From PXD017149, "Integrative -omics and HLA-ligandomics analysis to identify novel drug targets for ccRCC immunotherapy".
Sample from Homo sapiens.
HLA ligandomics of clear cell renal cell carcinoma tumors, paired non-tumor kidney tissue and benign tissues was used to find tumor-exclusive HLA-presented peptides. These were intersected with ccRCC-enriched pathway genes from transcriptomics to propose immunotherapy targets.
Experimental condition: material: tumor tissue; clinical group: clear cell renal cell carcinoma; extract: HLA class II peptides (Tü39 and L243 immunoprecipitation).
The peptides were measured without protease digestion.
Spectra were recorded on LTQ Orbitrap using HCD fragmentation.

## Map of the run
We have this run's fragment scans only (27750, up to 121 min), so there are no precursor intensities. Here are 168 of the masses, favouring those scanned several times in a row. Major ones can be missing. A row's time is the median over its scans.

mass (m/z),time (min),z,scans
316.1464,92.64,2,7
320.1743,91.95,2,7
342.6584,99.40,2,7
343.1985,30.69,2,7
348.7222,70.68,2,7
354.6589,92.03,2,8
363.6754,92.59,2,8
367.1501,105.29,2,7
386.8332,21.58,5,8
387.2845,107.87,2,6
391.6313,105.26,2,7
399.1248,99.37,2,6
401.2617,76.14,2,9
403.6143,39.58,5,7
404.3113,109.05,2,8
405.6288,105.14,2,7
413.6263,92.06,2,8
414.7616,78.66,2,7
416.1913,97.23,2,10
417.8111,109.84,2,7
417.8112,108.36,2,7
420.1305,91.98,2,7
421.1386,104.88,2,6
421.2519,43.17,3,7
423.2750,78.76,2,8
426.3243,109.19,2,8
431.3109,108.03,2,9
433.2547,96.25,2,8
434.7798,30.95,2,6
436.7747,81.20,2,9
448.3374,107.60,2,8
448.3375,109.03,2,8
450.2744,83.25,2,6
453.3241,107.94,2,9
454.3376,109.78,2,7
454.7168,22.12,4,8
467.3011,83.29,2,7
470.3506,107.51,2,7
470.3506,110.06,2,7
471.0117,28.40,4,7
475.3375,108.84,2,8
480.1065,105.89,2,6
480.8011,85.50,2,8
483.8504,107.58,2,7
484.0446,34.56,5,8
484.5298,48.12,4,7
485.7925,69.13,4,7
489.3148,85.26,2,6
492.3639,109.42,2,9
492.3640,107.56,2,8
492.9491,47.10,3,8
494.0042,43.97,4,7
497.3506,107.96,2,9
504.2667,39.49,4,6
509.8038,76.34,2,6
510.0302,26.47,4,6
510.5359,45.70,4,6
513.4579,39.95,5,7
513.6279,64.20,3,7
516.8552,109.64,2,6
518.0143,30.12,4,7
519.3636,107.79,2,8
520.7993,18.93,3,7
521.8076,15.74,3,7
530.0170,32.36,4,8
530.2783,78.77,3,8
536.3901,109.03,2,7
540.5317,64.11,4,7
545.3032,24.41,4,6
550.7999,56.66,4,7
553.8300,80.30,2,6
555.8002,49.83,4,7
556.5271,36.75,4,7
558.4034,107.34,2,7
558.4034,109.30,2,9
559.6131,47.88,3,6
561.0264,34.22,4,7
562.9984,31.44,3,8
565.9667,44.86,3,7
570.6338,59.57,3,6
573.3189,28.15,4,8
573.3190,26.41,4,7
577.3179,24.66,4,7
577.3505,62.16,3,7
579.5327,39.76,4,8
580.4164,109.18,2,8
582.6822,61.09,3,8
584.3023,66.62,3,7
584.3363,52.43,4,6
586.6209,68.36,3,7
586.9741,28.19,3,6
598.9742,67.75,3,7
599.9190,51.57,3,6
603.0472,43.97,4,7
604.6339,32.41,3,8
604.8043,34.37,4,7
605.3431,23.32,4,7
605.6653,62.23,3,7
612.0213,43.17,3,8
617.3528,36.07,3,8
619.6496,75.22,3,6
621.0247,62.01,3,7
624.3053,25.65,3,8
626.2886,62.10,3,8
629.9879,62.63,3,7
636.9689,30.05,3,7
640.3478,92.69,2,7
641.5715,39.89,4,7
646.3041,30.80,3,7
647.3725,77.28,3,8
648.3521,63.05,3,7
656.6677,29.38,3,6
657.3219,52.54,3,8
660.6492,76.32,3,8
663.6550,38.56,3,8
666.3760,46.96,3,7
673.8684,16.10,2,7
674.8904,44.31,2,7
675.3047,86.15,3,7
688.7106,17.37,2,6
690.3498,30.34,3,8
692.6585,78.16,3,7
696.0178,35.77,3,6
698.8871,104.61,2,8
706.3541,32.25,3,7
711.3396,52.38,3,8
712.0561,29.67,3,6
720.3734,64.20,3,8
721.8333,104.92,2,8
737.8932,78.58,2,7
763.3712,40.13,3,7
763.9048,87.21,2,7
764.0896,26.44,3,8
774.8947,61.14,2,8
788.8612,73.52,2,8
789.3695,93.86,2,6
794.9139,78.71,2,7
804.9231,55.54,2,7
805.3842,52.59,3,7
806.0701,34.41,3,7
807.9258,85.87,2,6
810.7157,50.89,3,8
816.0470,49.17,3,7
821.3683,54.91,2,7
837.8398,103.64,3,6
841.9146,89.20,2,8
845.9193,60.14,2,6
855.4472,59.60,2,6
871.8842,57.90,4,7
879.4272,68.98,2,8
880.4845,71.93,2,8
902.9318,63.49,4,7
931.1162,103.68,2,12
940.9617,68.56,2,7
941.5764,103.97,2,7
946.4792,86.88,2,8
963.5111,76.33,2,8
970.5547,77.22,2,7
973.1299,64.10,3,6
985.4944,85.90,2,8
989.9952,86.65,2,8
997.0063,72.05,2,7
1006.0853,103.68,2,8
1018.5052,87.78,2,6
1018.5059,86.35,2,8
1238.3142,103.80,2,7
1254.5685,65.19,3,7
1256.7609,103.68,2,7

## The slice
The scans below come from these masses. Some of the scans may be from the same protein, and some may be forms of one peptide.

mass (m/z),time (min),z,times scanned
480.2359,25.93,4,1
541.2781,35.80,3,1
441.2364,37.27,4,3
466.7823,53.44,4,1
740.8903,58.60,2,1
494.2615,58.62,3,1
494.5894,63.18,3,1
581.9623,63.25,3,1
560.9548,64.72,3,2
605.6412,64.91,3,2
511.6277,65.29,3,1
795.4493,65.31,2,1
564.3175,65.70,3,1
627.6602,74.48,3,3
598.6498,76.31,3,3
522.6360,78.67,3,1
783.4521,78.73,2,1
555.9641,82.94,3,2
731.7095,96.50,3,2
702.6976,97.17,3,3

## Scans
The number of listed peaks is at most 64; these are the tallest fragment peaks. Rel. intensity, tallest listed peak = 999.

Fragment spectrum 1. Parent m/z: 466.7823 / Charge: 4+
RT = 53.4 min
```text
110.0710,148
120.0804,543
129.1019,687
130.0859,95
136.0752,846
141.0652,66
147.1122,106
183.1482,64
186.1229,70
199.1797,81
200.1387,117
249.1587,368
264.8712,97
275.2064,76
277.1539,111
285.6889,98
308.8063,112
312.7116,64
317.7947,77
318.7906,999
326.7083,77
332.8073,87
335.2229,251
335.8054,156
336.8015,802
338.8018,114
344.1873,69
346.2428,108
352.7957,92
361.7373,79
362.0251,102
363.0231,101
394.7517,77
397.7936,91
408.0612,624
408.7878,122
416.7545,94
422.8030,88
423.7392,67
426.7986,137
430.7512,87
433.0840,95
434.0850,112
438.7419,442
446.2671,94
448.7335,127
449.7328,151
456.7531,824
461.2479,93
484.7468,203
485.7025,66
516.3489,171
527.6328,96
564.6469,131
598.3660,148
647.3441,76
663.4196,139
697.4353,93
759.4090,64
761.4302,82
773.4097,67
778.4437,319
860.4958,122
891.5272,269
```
Candidates:
1. GKKGNLVYIIDFGLAKK [near certain, 99%]
Fragment annotation: 120.0804 [imm(F)], 129.1019 [y1-H2O+], 130.0859 [y1-NH3+], 136.0752 [imm(Y)], 147.1122 [y1+], 186.1229 [b2+], 275.2064 [y2+], 346.2428 [y3+], 430.7512 [b8++], 446.2671 [y8++], 516.3489 [y5+], 598.3660 [b6+], 663.4196 [y6+], 697.4353 [b7+], 778.4437 [y7+], 860.4958 [b8+], 891.5272 [y8+]

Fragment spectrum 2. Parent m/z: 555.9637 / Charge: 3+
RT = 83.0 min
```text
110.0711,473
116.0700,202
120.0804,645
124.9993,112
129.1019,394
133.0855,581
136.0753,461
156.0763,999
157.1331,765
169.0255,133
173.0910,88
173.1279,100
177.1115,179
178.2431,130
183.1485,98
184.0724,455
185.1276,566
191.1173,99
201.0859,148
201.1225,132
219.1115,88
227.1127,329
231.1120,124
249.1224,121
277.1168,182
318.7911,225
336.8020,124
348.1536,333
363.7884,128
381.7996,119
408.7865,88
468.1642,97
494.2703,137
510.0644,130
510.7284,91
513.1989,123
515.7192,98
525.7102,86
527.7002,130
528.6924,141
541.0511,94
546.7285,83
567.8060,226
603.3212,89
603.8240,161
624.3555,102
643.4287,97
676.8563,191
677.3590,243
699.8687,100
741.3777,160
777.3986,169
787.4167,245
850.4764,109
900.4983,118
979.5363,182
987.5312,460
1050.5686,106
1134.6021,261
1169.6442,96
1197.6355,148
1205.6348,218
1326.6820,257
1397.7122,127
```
Candidates:
1. LAEFAFSLYRQLAH [near certain, 99%]
Fragment annotation: 110.0711 [imm(H)], 120.0804 [imm(F)], 136.0753 [imm(Y)], 156.0763 [y1+], 157.1331 [a2+], 173.0910 [internal-AE-CO], 173.1279 [internal-SL-CO], 185.1276 [b2+], 191.1173 [internal-FA-CO], 201.0859 [internal-AE], 201.1225 [internal-SL], 219.1115 [internal-FA], 227.1127 [y2+], 249.1224 [internal-EF-CO], 277.1168 [internal-EF], 348.1536 [internal-AEF], 494.2703 [y8++], 567.8060 [y9++], 603.3212 [y10++], 624.3555 [y5+], 676.8563 [y11++], 677.3590 [y11++ iso1], 741.3777 [y12++], 787.4167 [y6+], 900.4983 [y7+], 987.5312 [y8+], 1134.6021 [y9+], 1205.6348 [y10+], 1326.6820 [b11+]

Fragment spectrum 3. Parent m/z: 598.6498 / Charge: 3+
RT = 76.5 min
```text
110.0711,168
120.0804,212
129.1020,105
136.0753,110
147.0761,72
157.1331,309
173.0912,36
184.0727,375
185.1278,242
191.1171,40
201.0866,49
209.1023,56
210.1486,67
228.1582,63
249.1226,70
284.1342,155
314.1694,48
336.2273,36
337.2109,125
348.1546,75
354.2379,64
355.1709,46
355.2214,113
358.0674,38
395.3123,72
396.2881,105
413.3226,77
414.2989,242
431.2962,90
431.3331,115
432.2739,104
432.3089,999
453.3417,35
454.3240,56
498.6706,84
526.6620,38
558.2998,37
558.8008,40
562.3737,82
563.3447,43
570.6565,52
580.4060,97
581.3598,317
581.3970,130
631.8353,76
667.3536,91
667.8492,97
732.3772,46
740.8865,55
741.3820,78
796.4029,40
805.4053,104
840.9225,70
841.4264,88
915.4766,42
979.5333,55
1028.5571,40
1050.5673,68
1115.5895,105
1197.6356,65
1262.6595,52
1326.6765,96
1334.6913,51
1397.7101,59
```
Relative to scan 2, this peptide measures about 128.06 Da heavier. Shared peaks include that scan's b2+ and b11+. Moved by the same mass: that scan's y1+ to 284.1342 (y2+ here), y2+ to 355.1709 (y3+ here), y6+ to 915.4766 (y7+ here), y7+ to 1028.5571 (y8+ here), y8+ to 1115.5895 (y9+ here).
Candidates:
1. LAEFAFSLYRQLAHQ [near certain, 99%]
Fragment annotation: 110.0711 [imm(H)], 120.0804 [imm(F)], 136.0753 [imm(Y)], 147.0761 [y1+], 157.1331 [a2+], 185.1278 [b2+], 284.1342 [y2+], 314.1694 [b3+], 348.1546 [internal-AEF], 355.1709 [y3+], 558.2998 [y9++], 558.8008 [y9++ iso1], 631.8353 [y10++], 667.3536 [y11++], 667.8492 [y11++ iso1], 732.3772 [y12-NH3++], 740.8865 [y12++], 741.3820 [y12++ iso1], 796.4029 [y13-H2O++], 805.4053 [y13++], 840.9225 [y14++], 841.4264 [y14++ iso1], 915.4766 [y7+], 1028.5571 [y8+], 1115.5895 [y9+], 1262.6595 [y10+], 1326.6765 [b11+]

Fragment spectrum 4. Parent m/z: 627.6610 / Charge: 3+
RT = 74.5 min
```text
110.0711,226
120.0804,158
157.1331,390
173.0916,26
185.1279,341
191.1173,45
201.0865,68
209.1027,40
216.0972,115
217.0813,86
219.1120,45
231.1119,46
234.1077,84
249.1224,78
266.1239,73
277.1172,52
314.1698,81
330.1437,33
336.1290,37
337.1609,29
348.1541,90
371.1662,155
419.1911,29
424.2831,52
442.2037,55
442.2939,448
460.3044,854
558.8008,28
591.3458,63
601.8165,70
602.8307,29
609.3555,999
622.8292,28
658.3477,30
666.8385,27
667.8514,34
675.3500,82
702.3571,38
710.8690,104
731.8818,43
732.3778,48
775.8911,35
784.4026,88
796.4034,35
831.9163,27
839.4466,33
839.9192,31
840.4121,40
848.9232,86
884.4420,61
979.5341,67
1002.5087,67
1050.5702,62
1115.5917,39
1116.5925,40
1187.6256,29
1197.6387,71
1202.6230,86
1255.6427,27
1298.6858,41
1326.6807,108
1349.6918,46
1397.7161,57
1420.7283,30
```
Against scan 3, this peptide measures about 87.03 Da heavier. The peaks in common include that scan's b2+, b3+ and b11+. Shifted by that mass: scan 3's y1+ to 234.1077 (y2+ here), y2+ to 371.1662 (y3+ here), y3+ to 442.2037 (y4+ here), y7+ to 1002.5087 (y8+ here), y8+ to 1115.5917 (y9+ here).
Candidates:
1. LAEFAFSLYRQLAHQS [near certain, 99%]
Fragment annotation: 110.0711 [imm(H)], 120.0804 [imm(F)], 157.1331 [a2+], 173.0916 [internal-AE-CO], 185.1279 [b2+], 191.1173 [internal-FA-CO], 201.0865 [internal-AE], 209.1027 [internal-AH], 216.0972 [y2-H2O+], 217.0813 [y2-NH3+], 219.1120 [internal-FA], 234.1077 [y2+], 249.1224 [internal-EF-CO], 266.1239 [internal-HQ], 277.1172 [internal-EF], 314.1698 [b3+], 330.1437 [internal-AEF-H2O], 337.1609 [internal-AHQ], 348.1541 [internal-AEF], 371.1662 [y3+], 419.1911 [internal-AEFA], 442.2037 [y4+], 601.8165 [y10++], 666.8385 [y11-NH3++], 675.3500 [y11++], 702.3571 [y12-NH3++], 710.8690 [y12++], 775.8911 [y13-NH3++], 784.4026 [y13++], 839.4466 [y7+], 839.9192 [y14-H2O++], 840.4121 [y14-NH3++], 848.9232 [y14++], 884.4420 [y15++], 1002.5087 [y8+], 1115.5917 [y9+], 1116.5925 [y9+ iso1], 1202.6230 [y10+], 1298.6858 [a11+], 1326.6807 [b11+], 1349.6918 [y11+], 1420.7283 [y12+]

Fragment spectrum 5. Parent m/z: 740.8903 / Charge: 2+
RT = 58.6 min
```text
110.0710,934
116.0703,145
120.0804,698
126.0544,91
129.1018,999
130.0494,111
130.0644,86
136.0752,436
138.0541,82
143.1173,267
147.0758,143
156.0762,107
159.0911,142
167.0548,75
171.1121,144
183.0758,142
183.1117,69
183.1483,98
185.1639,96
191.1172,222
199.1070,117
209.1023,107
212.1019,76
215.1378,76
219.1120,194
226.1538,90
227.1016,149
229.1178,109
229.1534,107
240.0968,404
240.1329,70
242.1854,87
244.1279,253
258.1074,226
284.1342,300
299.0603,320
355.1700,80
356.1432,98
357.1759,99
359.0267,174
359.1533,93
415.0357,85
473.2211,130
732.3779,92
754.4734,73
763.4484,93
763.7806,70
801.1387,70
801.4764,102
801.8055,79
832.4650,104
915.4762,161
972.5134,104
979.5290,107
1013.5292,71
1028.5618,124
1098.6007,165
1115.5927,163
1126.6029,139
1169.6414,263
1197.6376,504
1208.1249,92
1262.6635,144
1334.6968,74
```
Relative to scan 3, this peptide measures about 313.16 Da lighter. The peaks in common include scan 3's y1+, y2+, y3+, y7+, y8+, y9+ and y10+.
Candidates:
1. FAFSLYRQLAHQ [near certain, 99%]
Fragment annotation: 110.0710 [imm(H)], 120.0804 [imm(F)], 130.0494 [y1-NH3+], 136.0752 [imm(Y)], 147.0758 [y1+], 191.1172 [a2+], 209.1023 [internal-AH], 219.1120 [b2+], 284.1342 [y2+], 355.1700 [y3+], 732.3779 [prec-NH3++], 915.4762 [y7+], 1028.5618 [y8+], 1098.6007 [a9+], 1115.5927 [y9+], 1126.6029 [b9+], 1169.6414 [a10+], 1197.6376 [b10+], 1262.6635 [y10+], 1334.6968 [b11+]

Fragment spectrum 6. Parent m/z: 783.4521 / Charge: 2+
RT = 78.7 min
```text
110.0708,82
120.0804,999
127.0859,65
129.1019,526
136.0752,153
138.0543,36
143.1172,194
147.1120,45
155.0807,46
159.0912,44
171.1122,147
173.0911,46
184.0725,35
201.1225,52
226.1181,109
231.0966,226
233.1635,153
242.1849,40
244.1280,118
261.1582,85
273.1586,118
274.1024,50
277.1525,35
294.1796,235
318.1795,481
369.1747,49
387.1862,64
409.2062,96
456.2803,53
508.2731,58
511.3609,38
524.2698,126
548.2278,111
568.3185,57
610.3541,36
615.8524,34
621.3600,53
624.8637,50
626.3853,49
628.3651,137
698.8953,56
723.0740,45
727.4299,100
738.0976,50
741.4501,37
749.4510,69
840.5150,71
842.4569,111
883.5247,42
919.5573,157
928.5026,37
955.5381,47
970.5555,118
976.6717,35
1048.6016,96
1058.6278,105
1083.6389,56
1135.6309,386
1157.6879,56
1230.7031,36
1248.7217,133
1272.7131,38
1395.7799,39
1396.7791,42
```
Candidates:
1. GLFLSEGLKLVDKF [near certain, 99%]
Fragment annotation: 120.0804 [imm(F)], 143.1172 [a2+], 171.1122 [b2+], 201.1225 [internal-LS], 233.1635 [internal-LF-CO], 242.1849 [internal-LK], 244.1280 [internal-DK], 261.1582 [internal-LF], 274.1024 [internal-SEG], 277.1525 [y2-NH3+], 294.1796 [y2+], 318.1795 [b3+], 387.1862 [internal-LSEG], 409.2062 [y3+], 456.2803 [internal-KLVD], 508.2731 [y4+], 568.3185 [y10++], 615.8524 [y11-H2O++], 621.3600 [y5+], 624.8637 [y11++], 749.4510 [y6+], 919.5573 [y8+], 928.5026 [b9-NH3+], 1048.6016 [y9+], 1058.6278 [b10+], 1135.6309 [y10+], 1157.6879 [b11+], 1230.7031 [y11-H2O+], 1248.7217 [y11+], 1272.7131 [b12+], 1395.7799 [y12+], 1396.7791 [y12+ iso1]

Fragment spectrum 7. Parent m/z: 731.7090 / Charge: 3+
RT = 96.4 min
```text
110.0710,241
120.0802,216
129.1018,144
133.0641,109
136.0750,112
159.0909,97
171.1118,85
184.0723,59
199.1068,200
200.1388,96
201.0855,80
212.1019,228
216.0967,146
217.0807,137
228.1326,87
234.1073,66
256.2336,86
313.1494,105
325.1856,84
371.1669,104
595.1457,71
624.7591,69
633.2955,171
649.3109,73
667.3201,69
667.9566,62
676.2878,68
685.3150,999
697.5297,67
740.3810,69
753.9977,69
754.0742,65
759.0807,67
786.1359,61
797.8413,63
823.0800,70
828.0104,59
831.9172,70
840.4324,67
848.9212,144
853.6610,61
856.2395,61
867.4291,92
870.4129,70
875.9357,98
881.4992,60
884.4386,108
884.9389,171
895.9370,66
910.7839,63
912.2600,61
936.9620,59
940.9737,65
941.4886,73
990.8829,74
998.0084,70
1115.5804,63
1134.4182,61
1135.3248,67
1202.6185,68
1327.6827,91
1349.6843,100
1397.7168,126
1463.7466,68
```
Relative to scan 4, this peptide measures about 312.14 Da heavier. The peaks in common include that scan's y2+, y3+, y9+, y10+, y11+, y14++ and y15++.
Candidates:
1. TPNLAEFAFSLYRQLAHQS [near certain, 99%]
Fragment annotation: 110.0710 [imm(H)], 120.0802 [imm(F)], 136.0750 [imm(Y)], 171.1118 [a2+], 199.1068 [b2+], 216.0967 [y2-H2O+], 217.0807 [y2-NH3+], 234.1073 [y2+], 313.1494 [b3+], 325.1856 [internal-PNL], 371.1669 [y3+], 848.9212 [y14++], 875.9357 [y15-NH3++], 884.4386 [y15++], 884.9389 [y15++ iso1], 940.9737 [y16++], 998.0084 [y17++], 1115.5804 [y9+], 1202.6185 [y10+], 1349.6843 [y11+]

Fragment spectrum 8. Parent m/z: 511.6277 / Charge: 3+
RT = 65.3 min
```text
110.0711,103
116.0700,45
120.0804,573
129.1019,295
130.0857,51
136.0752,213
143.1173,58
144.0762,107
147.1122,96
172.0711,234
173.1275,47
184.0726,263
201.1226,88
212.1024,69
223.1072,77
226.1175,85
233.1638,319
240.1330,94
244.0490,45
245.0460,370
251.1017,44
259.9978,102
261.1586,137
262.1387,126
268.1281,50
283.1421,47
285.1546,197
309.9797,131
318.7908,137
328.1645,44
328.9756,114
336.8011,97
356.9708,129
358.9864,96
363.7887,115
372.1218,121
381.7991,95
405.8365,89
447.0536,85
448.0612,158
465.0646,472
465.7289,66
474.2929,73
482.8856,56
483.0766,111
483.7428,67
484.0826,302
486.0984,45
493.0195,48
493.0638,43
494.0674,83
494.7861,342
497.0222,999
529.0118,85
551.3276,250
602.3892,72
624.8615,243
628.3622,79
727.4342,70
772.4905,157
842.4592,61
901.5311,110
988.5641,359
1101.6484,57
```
Candidates:
1. NGLFLSEGLKLVDK [near certain, 99%]
Fragment annotation: 120.0804 [imm(F)], 129.1019 [y1-H2O+], 130.0857 [y1-NH3+], 144.0762 [a2+], 147.1122 [y1+], 172.0711 [b2+], 262.1387 [y2+], 268.1281 [b3-NH3+], 285.1546 [b3+], 474.2929 [y4+], 494.7861 [y9++], 551.3276 [y10++], 602.3892 [y5+], 624.8615 [y11++], 772.4905 [y7+], 901.5311 [y8+], 988.5641 [y9+], 1101.6484 [y10+]

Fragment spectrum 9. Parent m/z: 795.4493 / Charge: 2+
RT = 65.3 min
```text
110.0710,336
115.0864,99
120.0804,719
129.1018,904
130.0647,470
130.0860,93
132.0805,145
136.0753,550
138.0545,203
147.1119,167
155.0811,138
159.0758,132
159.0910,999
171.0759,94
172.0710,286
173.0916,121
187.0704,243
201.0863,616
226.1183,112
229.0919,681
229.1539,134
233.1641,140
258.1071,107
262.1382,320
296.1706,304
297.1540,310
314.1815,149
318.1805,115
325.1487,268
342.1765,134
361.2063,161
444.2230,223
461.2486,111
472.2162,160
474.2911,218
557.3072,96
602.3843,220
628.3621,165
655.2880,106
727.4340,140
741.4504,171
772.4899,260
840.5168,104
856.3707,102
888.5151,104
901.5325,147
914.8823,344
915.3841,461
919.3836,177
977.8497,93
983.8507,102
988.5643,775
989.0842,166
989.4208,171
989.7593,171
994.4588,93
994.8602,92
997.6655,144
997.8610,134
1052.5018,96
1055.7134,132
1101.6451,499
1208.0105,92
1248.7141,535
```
Compared with scan 8, the neutral mass is about 57.02 Da heavier. The peaks in common include that scan's y1+, y2+, y4+, y5+, y7+, y8+, y9+ and y10+. Moved by the same mass: scan 8's b2+ to 229.0919 (b3+ here), b3+ to 342.1765 (b4+ here).
Candidates:
1. GNGLFLSEGLKLVDK [near certain, 98%]
Fragment annotation: 120.0804 [imm(F)], 129.1018 [y1-H2O+], 130.0860 [y1-NH3+], 147.1119 [y1+], 172.0710 [b2+], 229.0919 [b3+], 262.1382 [y2+], 314.1815 [a4+], 318.1805 [internal-GLF], 325.1487 [b4-NH3+], 342.1765 [b4+], 361.2063 [y3+], 472.2162 [b5-NH3+], 474.2911 [y4+], 602.3843 [y5+], 772.4899 [y7+], 901.5325 [y8+], 988.5643 [y9+], 1101.6451 [y10+], 1248.7141 [y11+]

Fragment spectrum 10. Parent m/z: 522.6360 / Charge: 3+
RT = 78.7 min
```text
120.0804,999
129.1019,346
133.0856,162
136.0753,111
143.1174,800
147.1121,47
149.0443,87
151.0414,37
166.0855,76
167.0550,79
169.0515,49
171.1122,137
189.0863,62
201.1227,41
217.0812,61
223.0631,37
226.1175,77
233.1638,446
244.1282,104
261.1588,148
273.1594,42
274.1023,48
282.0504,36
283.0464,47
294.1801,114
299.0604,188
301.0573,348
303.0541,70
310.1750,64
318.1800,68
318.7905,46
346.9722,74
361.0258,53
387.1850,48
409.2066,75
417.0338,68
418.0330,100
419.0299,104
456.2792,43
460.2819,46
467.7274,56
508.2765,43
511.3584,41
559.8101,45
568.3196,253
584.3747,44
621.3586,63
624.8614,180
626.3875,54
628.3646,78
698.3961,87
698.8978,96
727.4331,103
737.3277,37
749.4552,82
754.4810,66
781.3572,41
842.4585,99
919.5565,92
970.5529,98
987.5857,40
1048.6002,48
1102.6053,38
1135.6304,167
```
The same neutral mass as scan 6, at another charge and at about the same time. Recurring here: scan 6's y4+, y5+, y6+, y8+, y9+, y10+, y10++ and y11++.
Candidates:
1. GLFLSEGLKLVDKF [near certain, 99%]
Fragment annotation: 120.0804 [imm(F)], 143.1174 [a2+], 166.0855 [y1+], 171.1122 [b2+], 189.0863 [internal-SE-CO], 201.1227 [internal-LS], 217.0812 [internal-SE], 233.1638 [internal-LF-CO], 244.1282 [internal-DK], 261.1588 [internal-LF], 274.1023 [internal-SEG], 294.1801 [y2+], 318.1800 [b3+], 387.1850 [internal-LSEG], 409.2066 [y3+], 456.2792 [internal-KLVD], 460.2819 [y8++], 508.2765 [y4+], 559.8101 [y10-NH3++], 568.3196 [y10++], 621.3586 [y5+], 624.8614 [y11++], 698.3961 [y12++], 698.8978 [y12++ iso1], 749.4552 [y6+], 919.5565 [y8+], 1048.6002 [y9+], 1135.6304 [y10+]

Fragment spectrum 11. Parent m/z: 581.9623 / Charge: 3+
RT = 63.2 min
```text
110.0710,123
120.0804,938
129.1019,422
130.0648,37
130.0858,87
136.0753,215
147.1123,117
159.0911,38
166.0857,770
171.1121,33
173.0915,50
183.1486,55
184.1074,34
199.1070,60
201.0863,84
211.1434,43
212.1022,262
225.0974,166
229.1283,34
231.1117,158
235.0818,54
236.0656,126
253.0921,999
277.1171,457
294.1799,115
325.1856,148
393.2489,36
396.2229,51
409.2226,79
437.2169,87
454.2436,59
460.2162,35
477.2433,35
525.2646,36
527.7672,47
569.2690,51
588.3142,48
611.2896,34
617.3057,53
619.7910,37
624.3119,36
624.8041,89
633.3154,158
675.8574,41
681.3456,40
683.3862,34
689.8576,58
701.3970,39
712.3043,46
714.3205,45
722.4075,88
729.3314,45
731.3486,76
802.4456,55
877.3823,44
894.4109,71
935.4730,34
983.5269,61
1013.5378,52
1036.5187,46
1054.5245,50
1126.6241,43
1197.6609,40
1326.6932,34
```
Candidates:
1. DHPTFNKITPNLAEF [near certain, 99%]
Fragment annotation: 110.0710 [imm(H)], 120.0804 [imm(F)], 166.0857 [y1+], 171.1121 [internal-PT-CO], 173.0915 [internal-AE-CO], 184.1074 [internal-PN-CO], 199.1070 [internal-PT], 201.0863 [internal-AE], 212.1022 [internal-PN], 225.0974 [a2+], 235.0818 [b2-H2O+], 253.0921 [b2+], 277.1171 [y2-H2O+], 325.1856 [internal-PNL], 396.2229 [internal-PNLA], 460.2162 [internal-PTFN], 477.2433 [b8++], 525.2646 [internal-PNLAE], 527.7672 [b9++], 588.3142 [internal-PTFNK], 624.3119 [b11-H2O++], 624.8041 [b11-NH3++], 633.3154 [b11++], 681.3456 [b12-NH3++], 689.8576 [b12++], 701.3970 [internal-PTFNKI], 712.3043 [b6+], 935.4730 [b8-H2O+], 1036.5187 [b9-H2O+], 1054.5245 [b9+]

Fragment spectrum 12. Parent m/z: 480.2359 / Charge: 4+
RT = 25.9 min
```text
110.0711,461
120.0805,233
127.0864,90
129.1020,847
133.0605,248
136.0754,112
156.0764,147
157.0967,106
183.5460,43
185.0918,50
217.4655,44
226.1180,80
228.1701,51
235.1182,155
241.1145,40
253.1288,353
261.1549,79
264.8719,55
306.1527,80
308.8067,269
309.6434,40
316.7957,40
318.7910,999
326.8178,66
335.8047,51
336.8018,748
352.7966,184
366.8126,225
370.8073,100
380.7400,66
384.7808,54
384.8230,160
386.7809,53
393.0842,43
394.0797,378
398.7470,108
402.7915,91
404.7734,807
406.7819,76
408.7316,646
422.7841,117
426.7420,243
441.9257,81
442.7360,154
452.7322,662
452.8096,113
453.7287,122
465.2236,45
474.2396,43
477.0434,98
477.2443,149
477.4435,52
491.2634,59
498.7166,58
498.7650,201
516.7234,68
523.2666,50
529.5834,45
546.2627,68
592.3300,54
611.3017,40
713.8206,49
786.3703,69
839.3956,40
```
Candidates:
1. SPQYLTHPAHPAHPMPH [very likely, 90%]
Fragment annotation: 110.0711 [imm(H)], 136.0754 [imm(Y)], 156.0764 [y1+], 157.0967 [a2+], 185.0918 [b2+], 235.1182 [y2-H2O+], 241.1145 [y4++], 253.1288 [y2+], 309.6434 [y5++], 453.7287 [b8-H2O++], 546.2627 [y10++], 786.3703 [y7+]

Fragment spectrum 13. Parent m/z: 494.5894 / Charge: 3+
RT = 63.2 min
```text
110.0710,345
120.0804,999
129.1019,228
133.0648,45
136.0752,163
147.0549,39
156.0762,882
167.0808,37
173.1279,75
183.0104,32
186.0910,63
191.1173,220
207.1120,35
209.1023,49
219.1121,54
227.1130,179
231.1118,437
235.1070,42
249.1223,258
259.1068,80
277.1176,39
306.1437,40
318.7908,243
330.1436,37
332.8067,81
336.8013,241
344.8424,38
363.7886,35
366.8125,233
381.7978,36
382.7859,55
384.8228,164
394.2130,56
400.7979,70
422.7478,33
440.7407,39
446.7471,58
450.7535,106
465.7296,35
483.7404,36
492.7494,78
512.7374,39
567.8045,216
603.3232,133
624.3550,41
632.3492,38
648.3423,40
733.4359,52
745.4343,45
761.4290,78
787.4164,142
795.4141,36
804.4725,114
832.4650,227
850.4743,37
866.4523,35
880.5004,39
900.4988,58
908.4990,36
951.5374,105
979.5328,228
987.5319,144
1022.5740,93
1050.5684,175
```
Compared with scan 2, this peptide measures about 184.12 Da lighter. Shared peaks include scan 2's y1+, y2+, y5+, y6+, y7+, y8+, y9++ and y10++.
Candidates:
1. EFAFSLYRQLAH [near certain, 99%]
Fragment annotation: 110.0710 [imm(H)], 120.0804 [imm(F)], 136.0752 [imm(Y)], 156.0762 [y1+], 191.1173 [internal-FA-CO], 207.1120 [internal-FS-CO], 209.1023 [y2-H2O+], 219.1121 [internal-FA], 227.1130 [y2+], 235.1070 [internal-FS], 249.1223 [a2+], 259.1068 [b2-H2O+], 277.1176 [b2+], 306.1437 [internal-AFS], 330.1436 [b3-H2O+], 394.2130 [y6++], 450.7535 [y7++], 567.8045 [y9++], 603.3232 [y10++], 624.3550 [y5+], 787.4164 [y6+], 900.4988 [y7+], 987.5319 [y8+]

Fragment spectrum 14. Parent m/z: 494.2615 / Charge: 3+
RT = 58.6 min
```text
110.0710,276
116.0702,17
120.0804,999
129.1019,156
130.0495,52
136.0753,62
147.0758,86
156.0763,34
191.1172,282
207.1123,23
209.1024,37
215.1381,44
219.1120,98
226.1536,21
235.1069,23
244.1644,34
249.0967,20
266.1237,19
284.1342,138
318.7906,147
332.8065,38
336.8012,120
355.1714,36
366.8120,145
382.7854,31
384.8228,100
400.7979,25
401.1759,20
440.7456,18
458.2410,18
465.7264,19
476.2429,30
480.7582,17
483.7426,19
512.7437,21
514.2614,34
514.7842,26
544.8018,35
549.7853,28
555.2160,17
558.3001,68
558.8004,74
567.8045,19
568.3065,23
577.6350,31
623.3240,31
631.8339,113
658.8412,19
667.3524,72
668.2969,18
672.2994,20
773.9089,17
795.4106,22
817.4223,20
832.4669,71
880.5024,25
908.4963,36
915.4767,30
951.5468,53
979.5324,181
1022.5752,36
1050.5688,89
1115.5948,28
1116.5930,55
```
The same neutral mass as scan 5, at another charge and at about the same time. Recurring here: that scan's b2+, y1+, y2+, y3+, y7+ and y9+.
Candidates:
1. FAFSLYRQLAHQ [near certain, 99%]
Fragment annotation: 110.0710 [imm(H)], 120.0804 [imm(F)], 130.0495 [y1-NH3+], 136.0753 [imm(Y)], 147.0758 [y1+], 191.1172 [a2+], 207.1123 [internal-FS-CO], 209.1024 [internal-AH], 219.1120 [b2+], 235.1069 [internal-FS], 266.1237 [y2-H2O+], 284.1342 [y2+], 355.1714 [y3+], 458.2410 [y7++], 514.7842 [y8++], 549.7853 [y9-NH3++], 558.3001 [y9++], 558.8004 [y9++ iso1], 623.3240 [y10-NH3++], 631.8339 [y10++], 658.8412 [b11-H2O++], 667.3524 [y11++], 915.4767 [y7+], 1115.5948 [y9+]

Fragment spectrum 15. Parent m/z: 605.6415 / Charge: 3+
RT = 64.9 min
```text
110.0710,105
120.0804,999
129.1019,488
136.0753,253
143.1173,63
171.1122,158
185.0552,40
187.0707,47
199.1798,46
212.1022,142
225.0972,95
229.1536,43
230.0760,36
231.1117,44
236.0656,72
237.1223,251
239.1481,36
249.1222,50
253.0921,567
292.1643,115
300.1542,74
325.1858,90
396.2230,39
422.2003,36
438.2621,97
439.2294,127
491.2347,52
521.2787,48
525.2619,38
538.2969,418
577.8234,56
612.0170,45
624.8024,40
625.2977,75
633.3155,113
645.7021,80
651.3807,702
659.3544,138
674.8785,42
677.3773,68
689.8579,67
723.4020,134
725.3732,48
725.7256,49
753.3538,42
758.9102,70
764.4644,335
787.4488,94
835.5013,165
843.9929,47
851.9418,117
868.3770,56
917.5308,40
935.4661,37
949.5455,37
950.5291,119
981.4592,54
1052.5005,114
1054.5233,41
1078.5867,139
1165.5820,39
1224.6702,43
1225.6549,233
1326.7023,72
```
Relative to scan 11, this peptide measures about 71.04 Da heavier. Shared peaks include scan 11's b2+, b9+, b11++ and b12++. Moved by the same mass: that scan's y1+ to 237.1223 (y2+ here).
Candidates:
1. DHPTFNKITPNLAEFA [very likely, 90%]
Fragment annotation: 110.0710 [imm(H)], 120.0804 [imm(F)], 225.0972 [a2+], 237.1223 [y2+], 253.0921 [b2+], 325.1858 [internal-PNL], 396.2230 [internal-PNLA], 525.2619 [internal-PNLAE], 624.8024 [b11-NH3++], 633.3155 [b11++], 689.8579 [b12++], 725.3732 [b13++], 935.4661 [b8-H2O+], 1054.5233 [b9+]

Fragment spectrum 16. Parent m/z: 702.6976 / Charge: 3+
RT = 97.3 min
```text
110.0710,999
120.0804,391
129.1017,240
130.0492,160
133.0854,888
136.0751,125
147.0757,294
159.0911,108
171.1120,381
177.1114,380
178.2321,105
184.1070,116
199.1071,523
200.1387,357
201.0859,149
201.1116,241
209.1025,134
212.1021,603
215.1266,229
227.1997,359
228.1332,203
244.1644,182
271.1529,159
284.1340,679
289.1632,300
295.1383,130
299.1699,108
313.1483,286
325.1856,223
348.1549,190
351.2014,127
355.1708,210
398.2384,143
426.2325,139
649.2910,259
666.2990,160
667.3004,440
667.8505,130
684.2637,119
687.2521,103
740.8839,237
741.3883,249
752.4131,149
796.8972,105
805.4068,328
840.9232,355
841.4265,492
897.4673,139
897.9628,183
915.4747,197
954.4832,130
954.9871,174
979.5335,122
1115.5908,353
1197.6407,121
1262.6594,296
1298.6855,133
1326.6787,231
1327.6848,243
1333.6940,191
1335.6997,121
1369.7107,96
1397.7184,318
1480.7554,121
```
Compared with scan 7, this peptide measures about 87.03 Da lighter. The peaks in common include scan 7's b2+ and b3+. Moved by the same mass, divided by the ion's charge: that scan's y2+ to 147.0757 (y1+ here), y3+ to 284.1340 (y2+ here), y10+ to 1115.5908 (y9+ here), y11+ to 1262.6594 (y10+ here), y14++ to 805.4068 (y13++ here).
Candidates:
1. TPNLAEFAFSLYRQLAHQ [near certain, 99%]
Fragment annotation: 110.0710 [imm(H)], 120.0804 [imm(F)], 130.0492 [y1-NH3+], 136.0751 [imm(Y)], 147.0757 [y1+], 171.1120 [a2+], 184.1070 [internal-PN-CO], 199.1071 [b2+], 200.1387 [internal-NL-CO], 201.0859 [internal-AE], 209.1025 [internal-AH], 212.1021 [internal-PN], 228.1332 [internal-NL], 284.1340 [y2+], 295.1383 [b3-H2O+], 299.1699 [internal-NLA], 313.1483 [b3+], 325.1856 [internal-PNL], 348.1549 [internal-AEF], 355.1708 [y3+], 398.2384 [a4+], 426.2325 [b4+], 740.8839 [y12++], 741.3883 [y12++ iso1], 752.4131 [y6+], 796.8972 [y13-NH3++], 805.4068 [y13++], 840.9232 [y14++], 841.4265 [y14++ iso1], 897.4673 [y15++], 897.9628 [y15++ iso1], 915.4747 [y7+], 954.4832 [y16++], 954.9871 [y16++ iso1], 1115.5908 [y9+], 1262.6594 [y10+], 1333.6940 [y11+], 1480.7554 [y12+]

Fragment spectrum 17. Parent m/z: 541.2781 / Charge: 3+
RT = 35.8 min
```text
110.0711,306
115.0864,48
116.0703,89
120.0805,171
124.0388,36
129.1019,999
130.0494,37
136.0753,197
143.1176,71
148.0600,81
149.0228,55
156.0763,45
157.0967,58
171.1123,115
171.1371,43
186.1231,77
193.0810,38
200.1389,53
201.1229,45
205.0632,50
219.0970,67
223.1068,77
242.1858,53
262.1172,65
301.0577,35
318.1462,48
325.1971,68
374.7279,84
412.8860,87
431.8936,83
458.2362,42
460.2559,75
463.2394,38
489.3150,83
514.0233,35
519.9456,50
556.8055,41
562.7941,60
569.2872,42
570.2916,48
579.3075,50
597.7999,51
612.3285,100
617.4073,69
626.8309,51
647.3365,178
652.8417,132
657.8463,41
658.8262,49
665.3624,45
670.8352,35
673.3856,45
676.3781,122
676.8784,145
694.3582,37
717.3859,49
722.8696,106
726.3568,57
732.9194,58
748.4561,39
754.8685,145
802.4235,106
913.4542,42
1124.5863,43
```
Candidates:
1. LGM[Oxidation]FNIQHCKKLSS [near certain, 99%]
Fragment annotation: 110.0711 [imm(H)], 120.0805 [imm(F)], 143.1176 [a2+], 171.1123 [b2+], 193.0810 [y2+], 318.1462 [b3+], 519.9456 [prec-CH4SO+++], 579.3075 [y10++], 652.8417 [y11++], 658.8262 [b11++], 665.3624 [y6+], 694.3582 [y12-CH4SO++], 722.8696 [y13-CH4SO++], 726.3568 [y12++], 754.8685 [y13++], 802.4235 [y7+], 913.4542 [y8-NH3+]

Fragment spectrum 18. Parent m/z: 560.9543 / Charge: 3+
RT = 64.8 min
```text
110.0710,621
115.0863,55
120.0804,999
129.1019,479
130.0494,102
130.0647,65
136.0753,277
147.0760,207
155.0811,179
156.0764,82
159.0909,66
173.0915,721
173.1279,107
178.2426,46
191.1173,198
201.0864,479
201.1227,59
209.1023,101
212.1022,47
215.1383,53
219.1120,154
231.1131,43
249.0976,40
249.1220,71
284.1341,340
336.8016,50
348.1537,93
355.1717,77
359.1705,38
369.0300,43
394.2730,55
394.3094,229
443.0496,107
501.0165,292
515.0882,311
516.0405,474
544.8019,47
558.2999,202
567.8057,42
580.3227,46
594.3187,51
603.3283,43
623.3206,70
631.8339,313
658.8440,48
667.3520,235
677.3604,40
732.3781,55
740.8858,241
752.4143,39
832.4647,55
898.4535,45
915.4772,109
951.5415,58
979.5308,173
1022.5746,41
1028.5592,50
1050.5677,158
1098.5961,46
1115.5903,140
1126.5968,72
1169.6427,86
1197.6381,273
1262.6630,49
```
Relative to scan 3, the neutral mass is about 113.09 Da lighter. Shared peaks include that scan's y7+, y8+, y9+, y9++, y10+, y10++, y11++ and y12++. Shifted by that mass: scan 3's b3+ to 201.0864 (b2+ here).
Candidates:
1. AEFAFSLYRQLAHQ [near certain, 99%]
Fragment annotation: 110.0710 [imm(H)], 120.0804 [imm(F)], 130.0494 [y1-NH3+], 136.0753 [imm(Y)], 147.0760 [y1+], 173.0915 [a2+], 173.1279 [internal-SL-CO], 191.1173 [internal-FA-CO], 201.0864 [b2+], 201.1227 [internal-SL], 209.1023 [internal-AH], 219.1120 [internal-FA], 284.1341 [y2+], 348.1537 [b3+], 355.1717 [y3+], 558.2999 [y9++], 623.3206 [y10-NH3++], 631.8339 [y10++], 658.8440 [y11-NH3++], 667.3520 [y11++], 732.3781 [y12-NH3++], 740.8858 [y12++], 752.4143 [y6+], 898.4535 [y7-NH3+], 915.4772 [y7+], 1028.5592 [y8+], 1115.5903 [y9+], 1262.6630 [y10+]

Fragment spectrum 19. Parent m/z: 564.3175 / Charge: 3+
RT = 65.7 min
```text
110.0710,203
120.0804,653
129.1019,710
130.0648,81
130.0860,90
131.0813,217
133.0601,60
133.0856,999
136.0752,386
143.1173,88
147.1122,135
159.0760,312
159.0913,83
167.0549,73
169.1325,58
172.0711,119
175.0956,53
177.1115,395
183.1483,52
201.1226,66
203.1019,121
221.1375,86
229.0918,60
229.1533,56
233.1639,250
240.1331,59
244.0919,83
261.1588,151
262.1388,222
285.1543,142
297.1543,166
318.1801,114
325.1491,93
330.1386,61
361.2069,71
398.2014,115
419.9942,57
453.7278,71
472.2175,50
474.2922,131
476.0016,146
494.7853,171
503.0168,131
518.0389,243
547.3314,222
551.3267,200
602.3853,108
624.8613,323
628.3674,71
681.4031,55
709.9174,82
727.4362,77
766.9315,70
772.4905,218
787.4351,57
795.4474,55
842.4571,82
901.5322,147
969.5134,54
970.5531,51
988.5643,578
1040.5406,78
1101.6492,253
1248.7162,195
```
Compared with scan 9, this peptide measures about 101.05 Da heavier. Shared peaks include scan 9's y3+, y4+, y5+, y7+, y8+, y9+, y10+ and y11+. Moved by the same mass: that scan's b3+ to 330.1386 (b4+ here).
Candidates:
1. TGNGLFLSEGLKLVDK [near certain, 99%]
Fragment annotation: 120.0804 [imm(F)], 129.1019 [y1-H2O+], 130.0860 [y1-NH3+], 131.0813 [a2+], 147.1122 [y1+], 159.0760 [b2+], 172.0711 [internal-GN], 201.1226 [internal-LS], 229.0918 [internal-GNG], 233.1639 [internal-LF-CO], 261.1588 [internal-LF], 262.1388 [y2+], 285.1543 [internal-NGL], 318.1801 [internal-GLF], 330.1386 [b4+], 361.2069 [y3+], 474.2922 [y4+], 494.7853 [y9++], 551.3267 [y10++], 602.3853 [y5+], 624.8613 [y11++], 681.4031 [y12++], 709.9174 [y13++], 766.9315 [y14++], 772.4905 [y7+], 795.4474 [y15++], 901.5322 [y8+], 970.5531 [y9-H2O+], 988.5643 [y9+], 1101.6492 [y10+], 1248.7162 [y11+]

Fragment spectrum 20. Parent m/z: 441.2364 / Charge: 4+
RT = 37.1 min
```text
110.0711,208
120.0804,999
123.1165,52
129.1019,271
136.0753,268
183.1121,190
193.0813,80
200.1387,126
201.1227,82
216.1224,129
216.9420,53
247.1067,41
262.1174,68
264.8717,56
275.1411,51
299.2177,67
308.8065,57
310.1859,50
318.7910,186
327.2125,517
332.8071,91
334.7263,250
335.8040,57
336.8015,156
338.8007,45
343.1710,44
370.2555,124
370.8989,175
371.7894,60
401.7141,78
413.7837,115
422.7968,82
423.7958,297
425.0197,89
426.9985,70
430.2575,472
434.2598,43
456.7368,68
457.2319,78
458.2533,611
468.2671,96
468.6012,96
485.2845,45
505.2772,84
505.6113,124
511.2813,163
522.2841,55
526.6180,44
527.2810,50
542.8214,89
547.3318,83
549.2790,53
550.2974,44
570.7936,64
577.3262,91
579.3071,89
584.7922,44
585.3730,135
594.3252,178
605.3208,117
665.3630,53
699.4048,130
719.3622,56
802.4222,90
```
Compared with scan 17, the neutral mass is about 140.10 Da heavier. Recurring here: that scan's y2+, y6+, y7+ and y10++. Shifted by that mass: that scan's b3+ to 458.2533 (b4+ here).
Candidates:
1. RLGMFNIQHCKKLSS [near certain, 99%]
Fragment annotation: 110.0711 [imm(H)], 120.0804 [imm(F)], 193.0813 [y2+], 299.2177 [a3+], 310.1859 [b3-NH3+], 327.2125 [b3+], 401.7141 [y7++], 430.2575 [a4+], 434.2598 [y4+], 456.7368 [y8-H2O++], 457.2319 [y8-NH3++], 458.2533 [b4+], 522.2841 [y9++], 570.7936 [y10-NH3++], 577.3262 [a5+], 579.3071 [y10++], 605.3208 [b5+], 665.3630 [y6+], 719.3622 [b6+], 802.4222 [y7+]

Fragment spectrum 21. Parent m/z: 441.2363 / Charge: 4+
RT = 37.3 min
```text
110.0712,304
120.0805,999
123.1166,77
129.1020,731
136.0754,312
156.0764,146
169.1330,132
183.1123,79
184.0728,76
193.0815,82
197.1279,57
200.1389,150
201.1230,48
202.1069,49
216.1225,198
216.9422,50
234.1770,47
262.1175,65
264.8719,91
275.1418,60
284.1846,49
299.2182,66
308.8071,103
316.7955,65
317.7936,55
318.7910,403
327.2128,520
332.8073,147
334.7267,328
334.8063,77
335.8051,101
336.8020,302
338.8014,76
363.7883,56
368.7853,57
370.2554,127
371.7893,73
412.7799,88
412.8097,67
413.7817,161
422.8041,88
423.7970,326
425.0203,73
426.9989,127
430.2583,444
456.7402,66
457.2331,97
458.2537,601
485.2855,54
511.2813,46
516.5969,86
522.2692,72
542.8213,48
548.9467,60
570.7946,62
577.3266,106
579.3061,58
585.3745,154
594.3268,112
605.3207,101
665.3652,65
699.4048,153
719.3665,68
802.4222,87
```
The same precursor as scan 20 and at about the same time. Recurring here: scan 20's b3+, b4+, b5+, b6+, y2+, y6+, y7+ and y10++.
Candidates:
1. RLGMFNIQHCKKLSS [near certain, 99%]
Fragment annotation: 110.0712 [imm(H)], 120.0805 [imm(F)], 193.0815 [y2+], 299.2182 [a3+], 327.2128 [b3+], 430.2583 [a4+], 456.7402 [y8-H2O++], 457.2331 [y8-NH3++], 458.2537 [b4+], 570.7946 [y10-NH3++], 577.3266 [a5+], 579.3061 [y10++], 605.3207 [b5+], 665.3652 [y6+], 719.3665 [b6+], 802.4222 [y7+]

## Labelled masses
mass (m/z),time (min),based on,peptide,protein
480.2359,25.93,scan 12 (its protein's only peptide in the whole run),SPQYLTHPAHPAHPMPH,ZSWIM8 (rests on one peptide)
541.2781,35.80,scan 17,LGM[Oxidation]FNIQHCKKLSS,SERPINA1
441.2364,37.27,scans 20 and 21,RLGMFNIQHCKKLSS,SERPINA1
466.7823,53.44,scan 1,GKKGNLVYIIDFGLAKK,CSNK1D (or a close relative)
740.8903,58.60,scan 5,FAFSLYRQLAHQ,SERPINA1
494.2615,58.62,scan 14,FAFSLYRQLAHQ,SERPINA1
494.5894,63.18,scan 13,EFAFSLYRQLAH,SERPINA1
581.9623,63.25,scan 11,DHPTFNKITPNLAEF,SERPINA1
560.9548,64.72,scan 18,AEFAFSLYRQLAHQ,SERPINA1
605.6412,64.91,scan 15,DHPTFNKITPNLAEFA,SERPINA1
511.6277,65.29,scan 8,NGLFLSEGLKLVDK,SERPINA1
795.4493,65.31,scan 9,GNGLFLSEGLKLVDK,SERPINA1
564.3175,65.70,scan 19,TGNGLFLSEGLKLVDK,SERPINA1
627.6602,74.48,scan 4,LAEFAFSLYRQLAHQS,SERPINA1
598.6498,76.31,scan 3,LAEFAFSLYRQLAHQ,SERPINA1
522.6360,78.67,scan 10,GLFLSEGLKLVDKF,SERPINA1
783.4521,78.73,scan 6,GLFLSEGLKLVDKF,SERPINA1
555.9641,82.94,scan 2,LAEFAFSLYRQLAH,SERPINA1
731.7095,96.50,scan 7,TPNLAEFAFSLYRQLAHQS,SERPINA1
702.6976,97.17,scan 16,TPNLAEFAFSLYRQLAHQ,SERPINA1

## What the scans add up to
- Scans 2, 3, 4, 5, 6, 7, 8, 9, 10, 11, 13, 14, 15, 16, 17, 18, 19, 20 and 21: 16 peptides of Alpha-1-antitrypsin (SERPINA1, P01009). These scans cover residues 43-69, 138-154 and 247-261 of its 418 residues.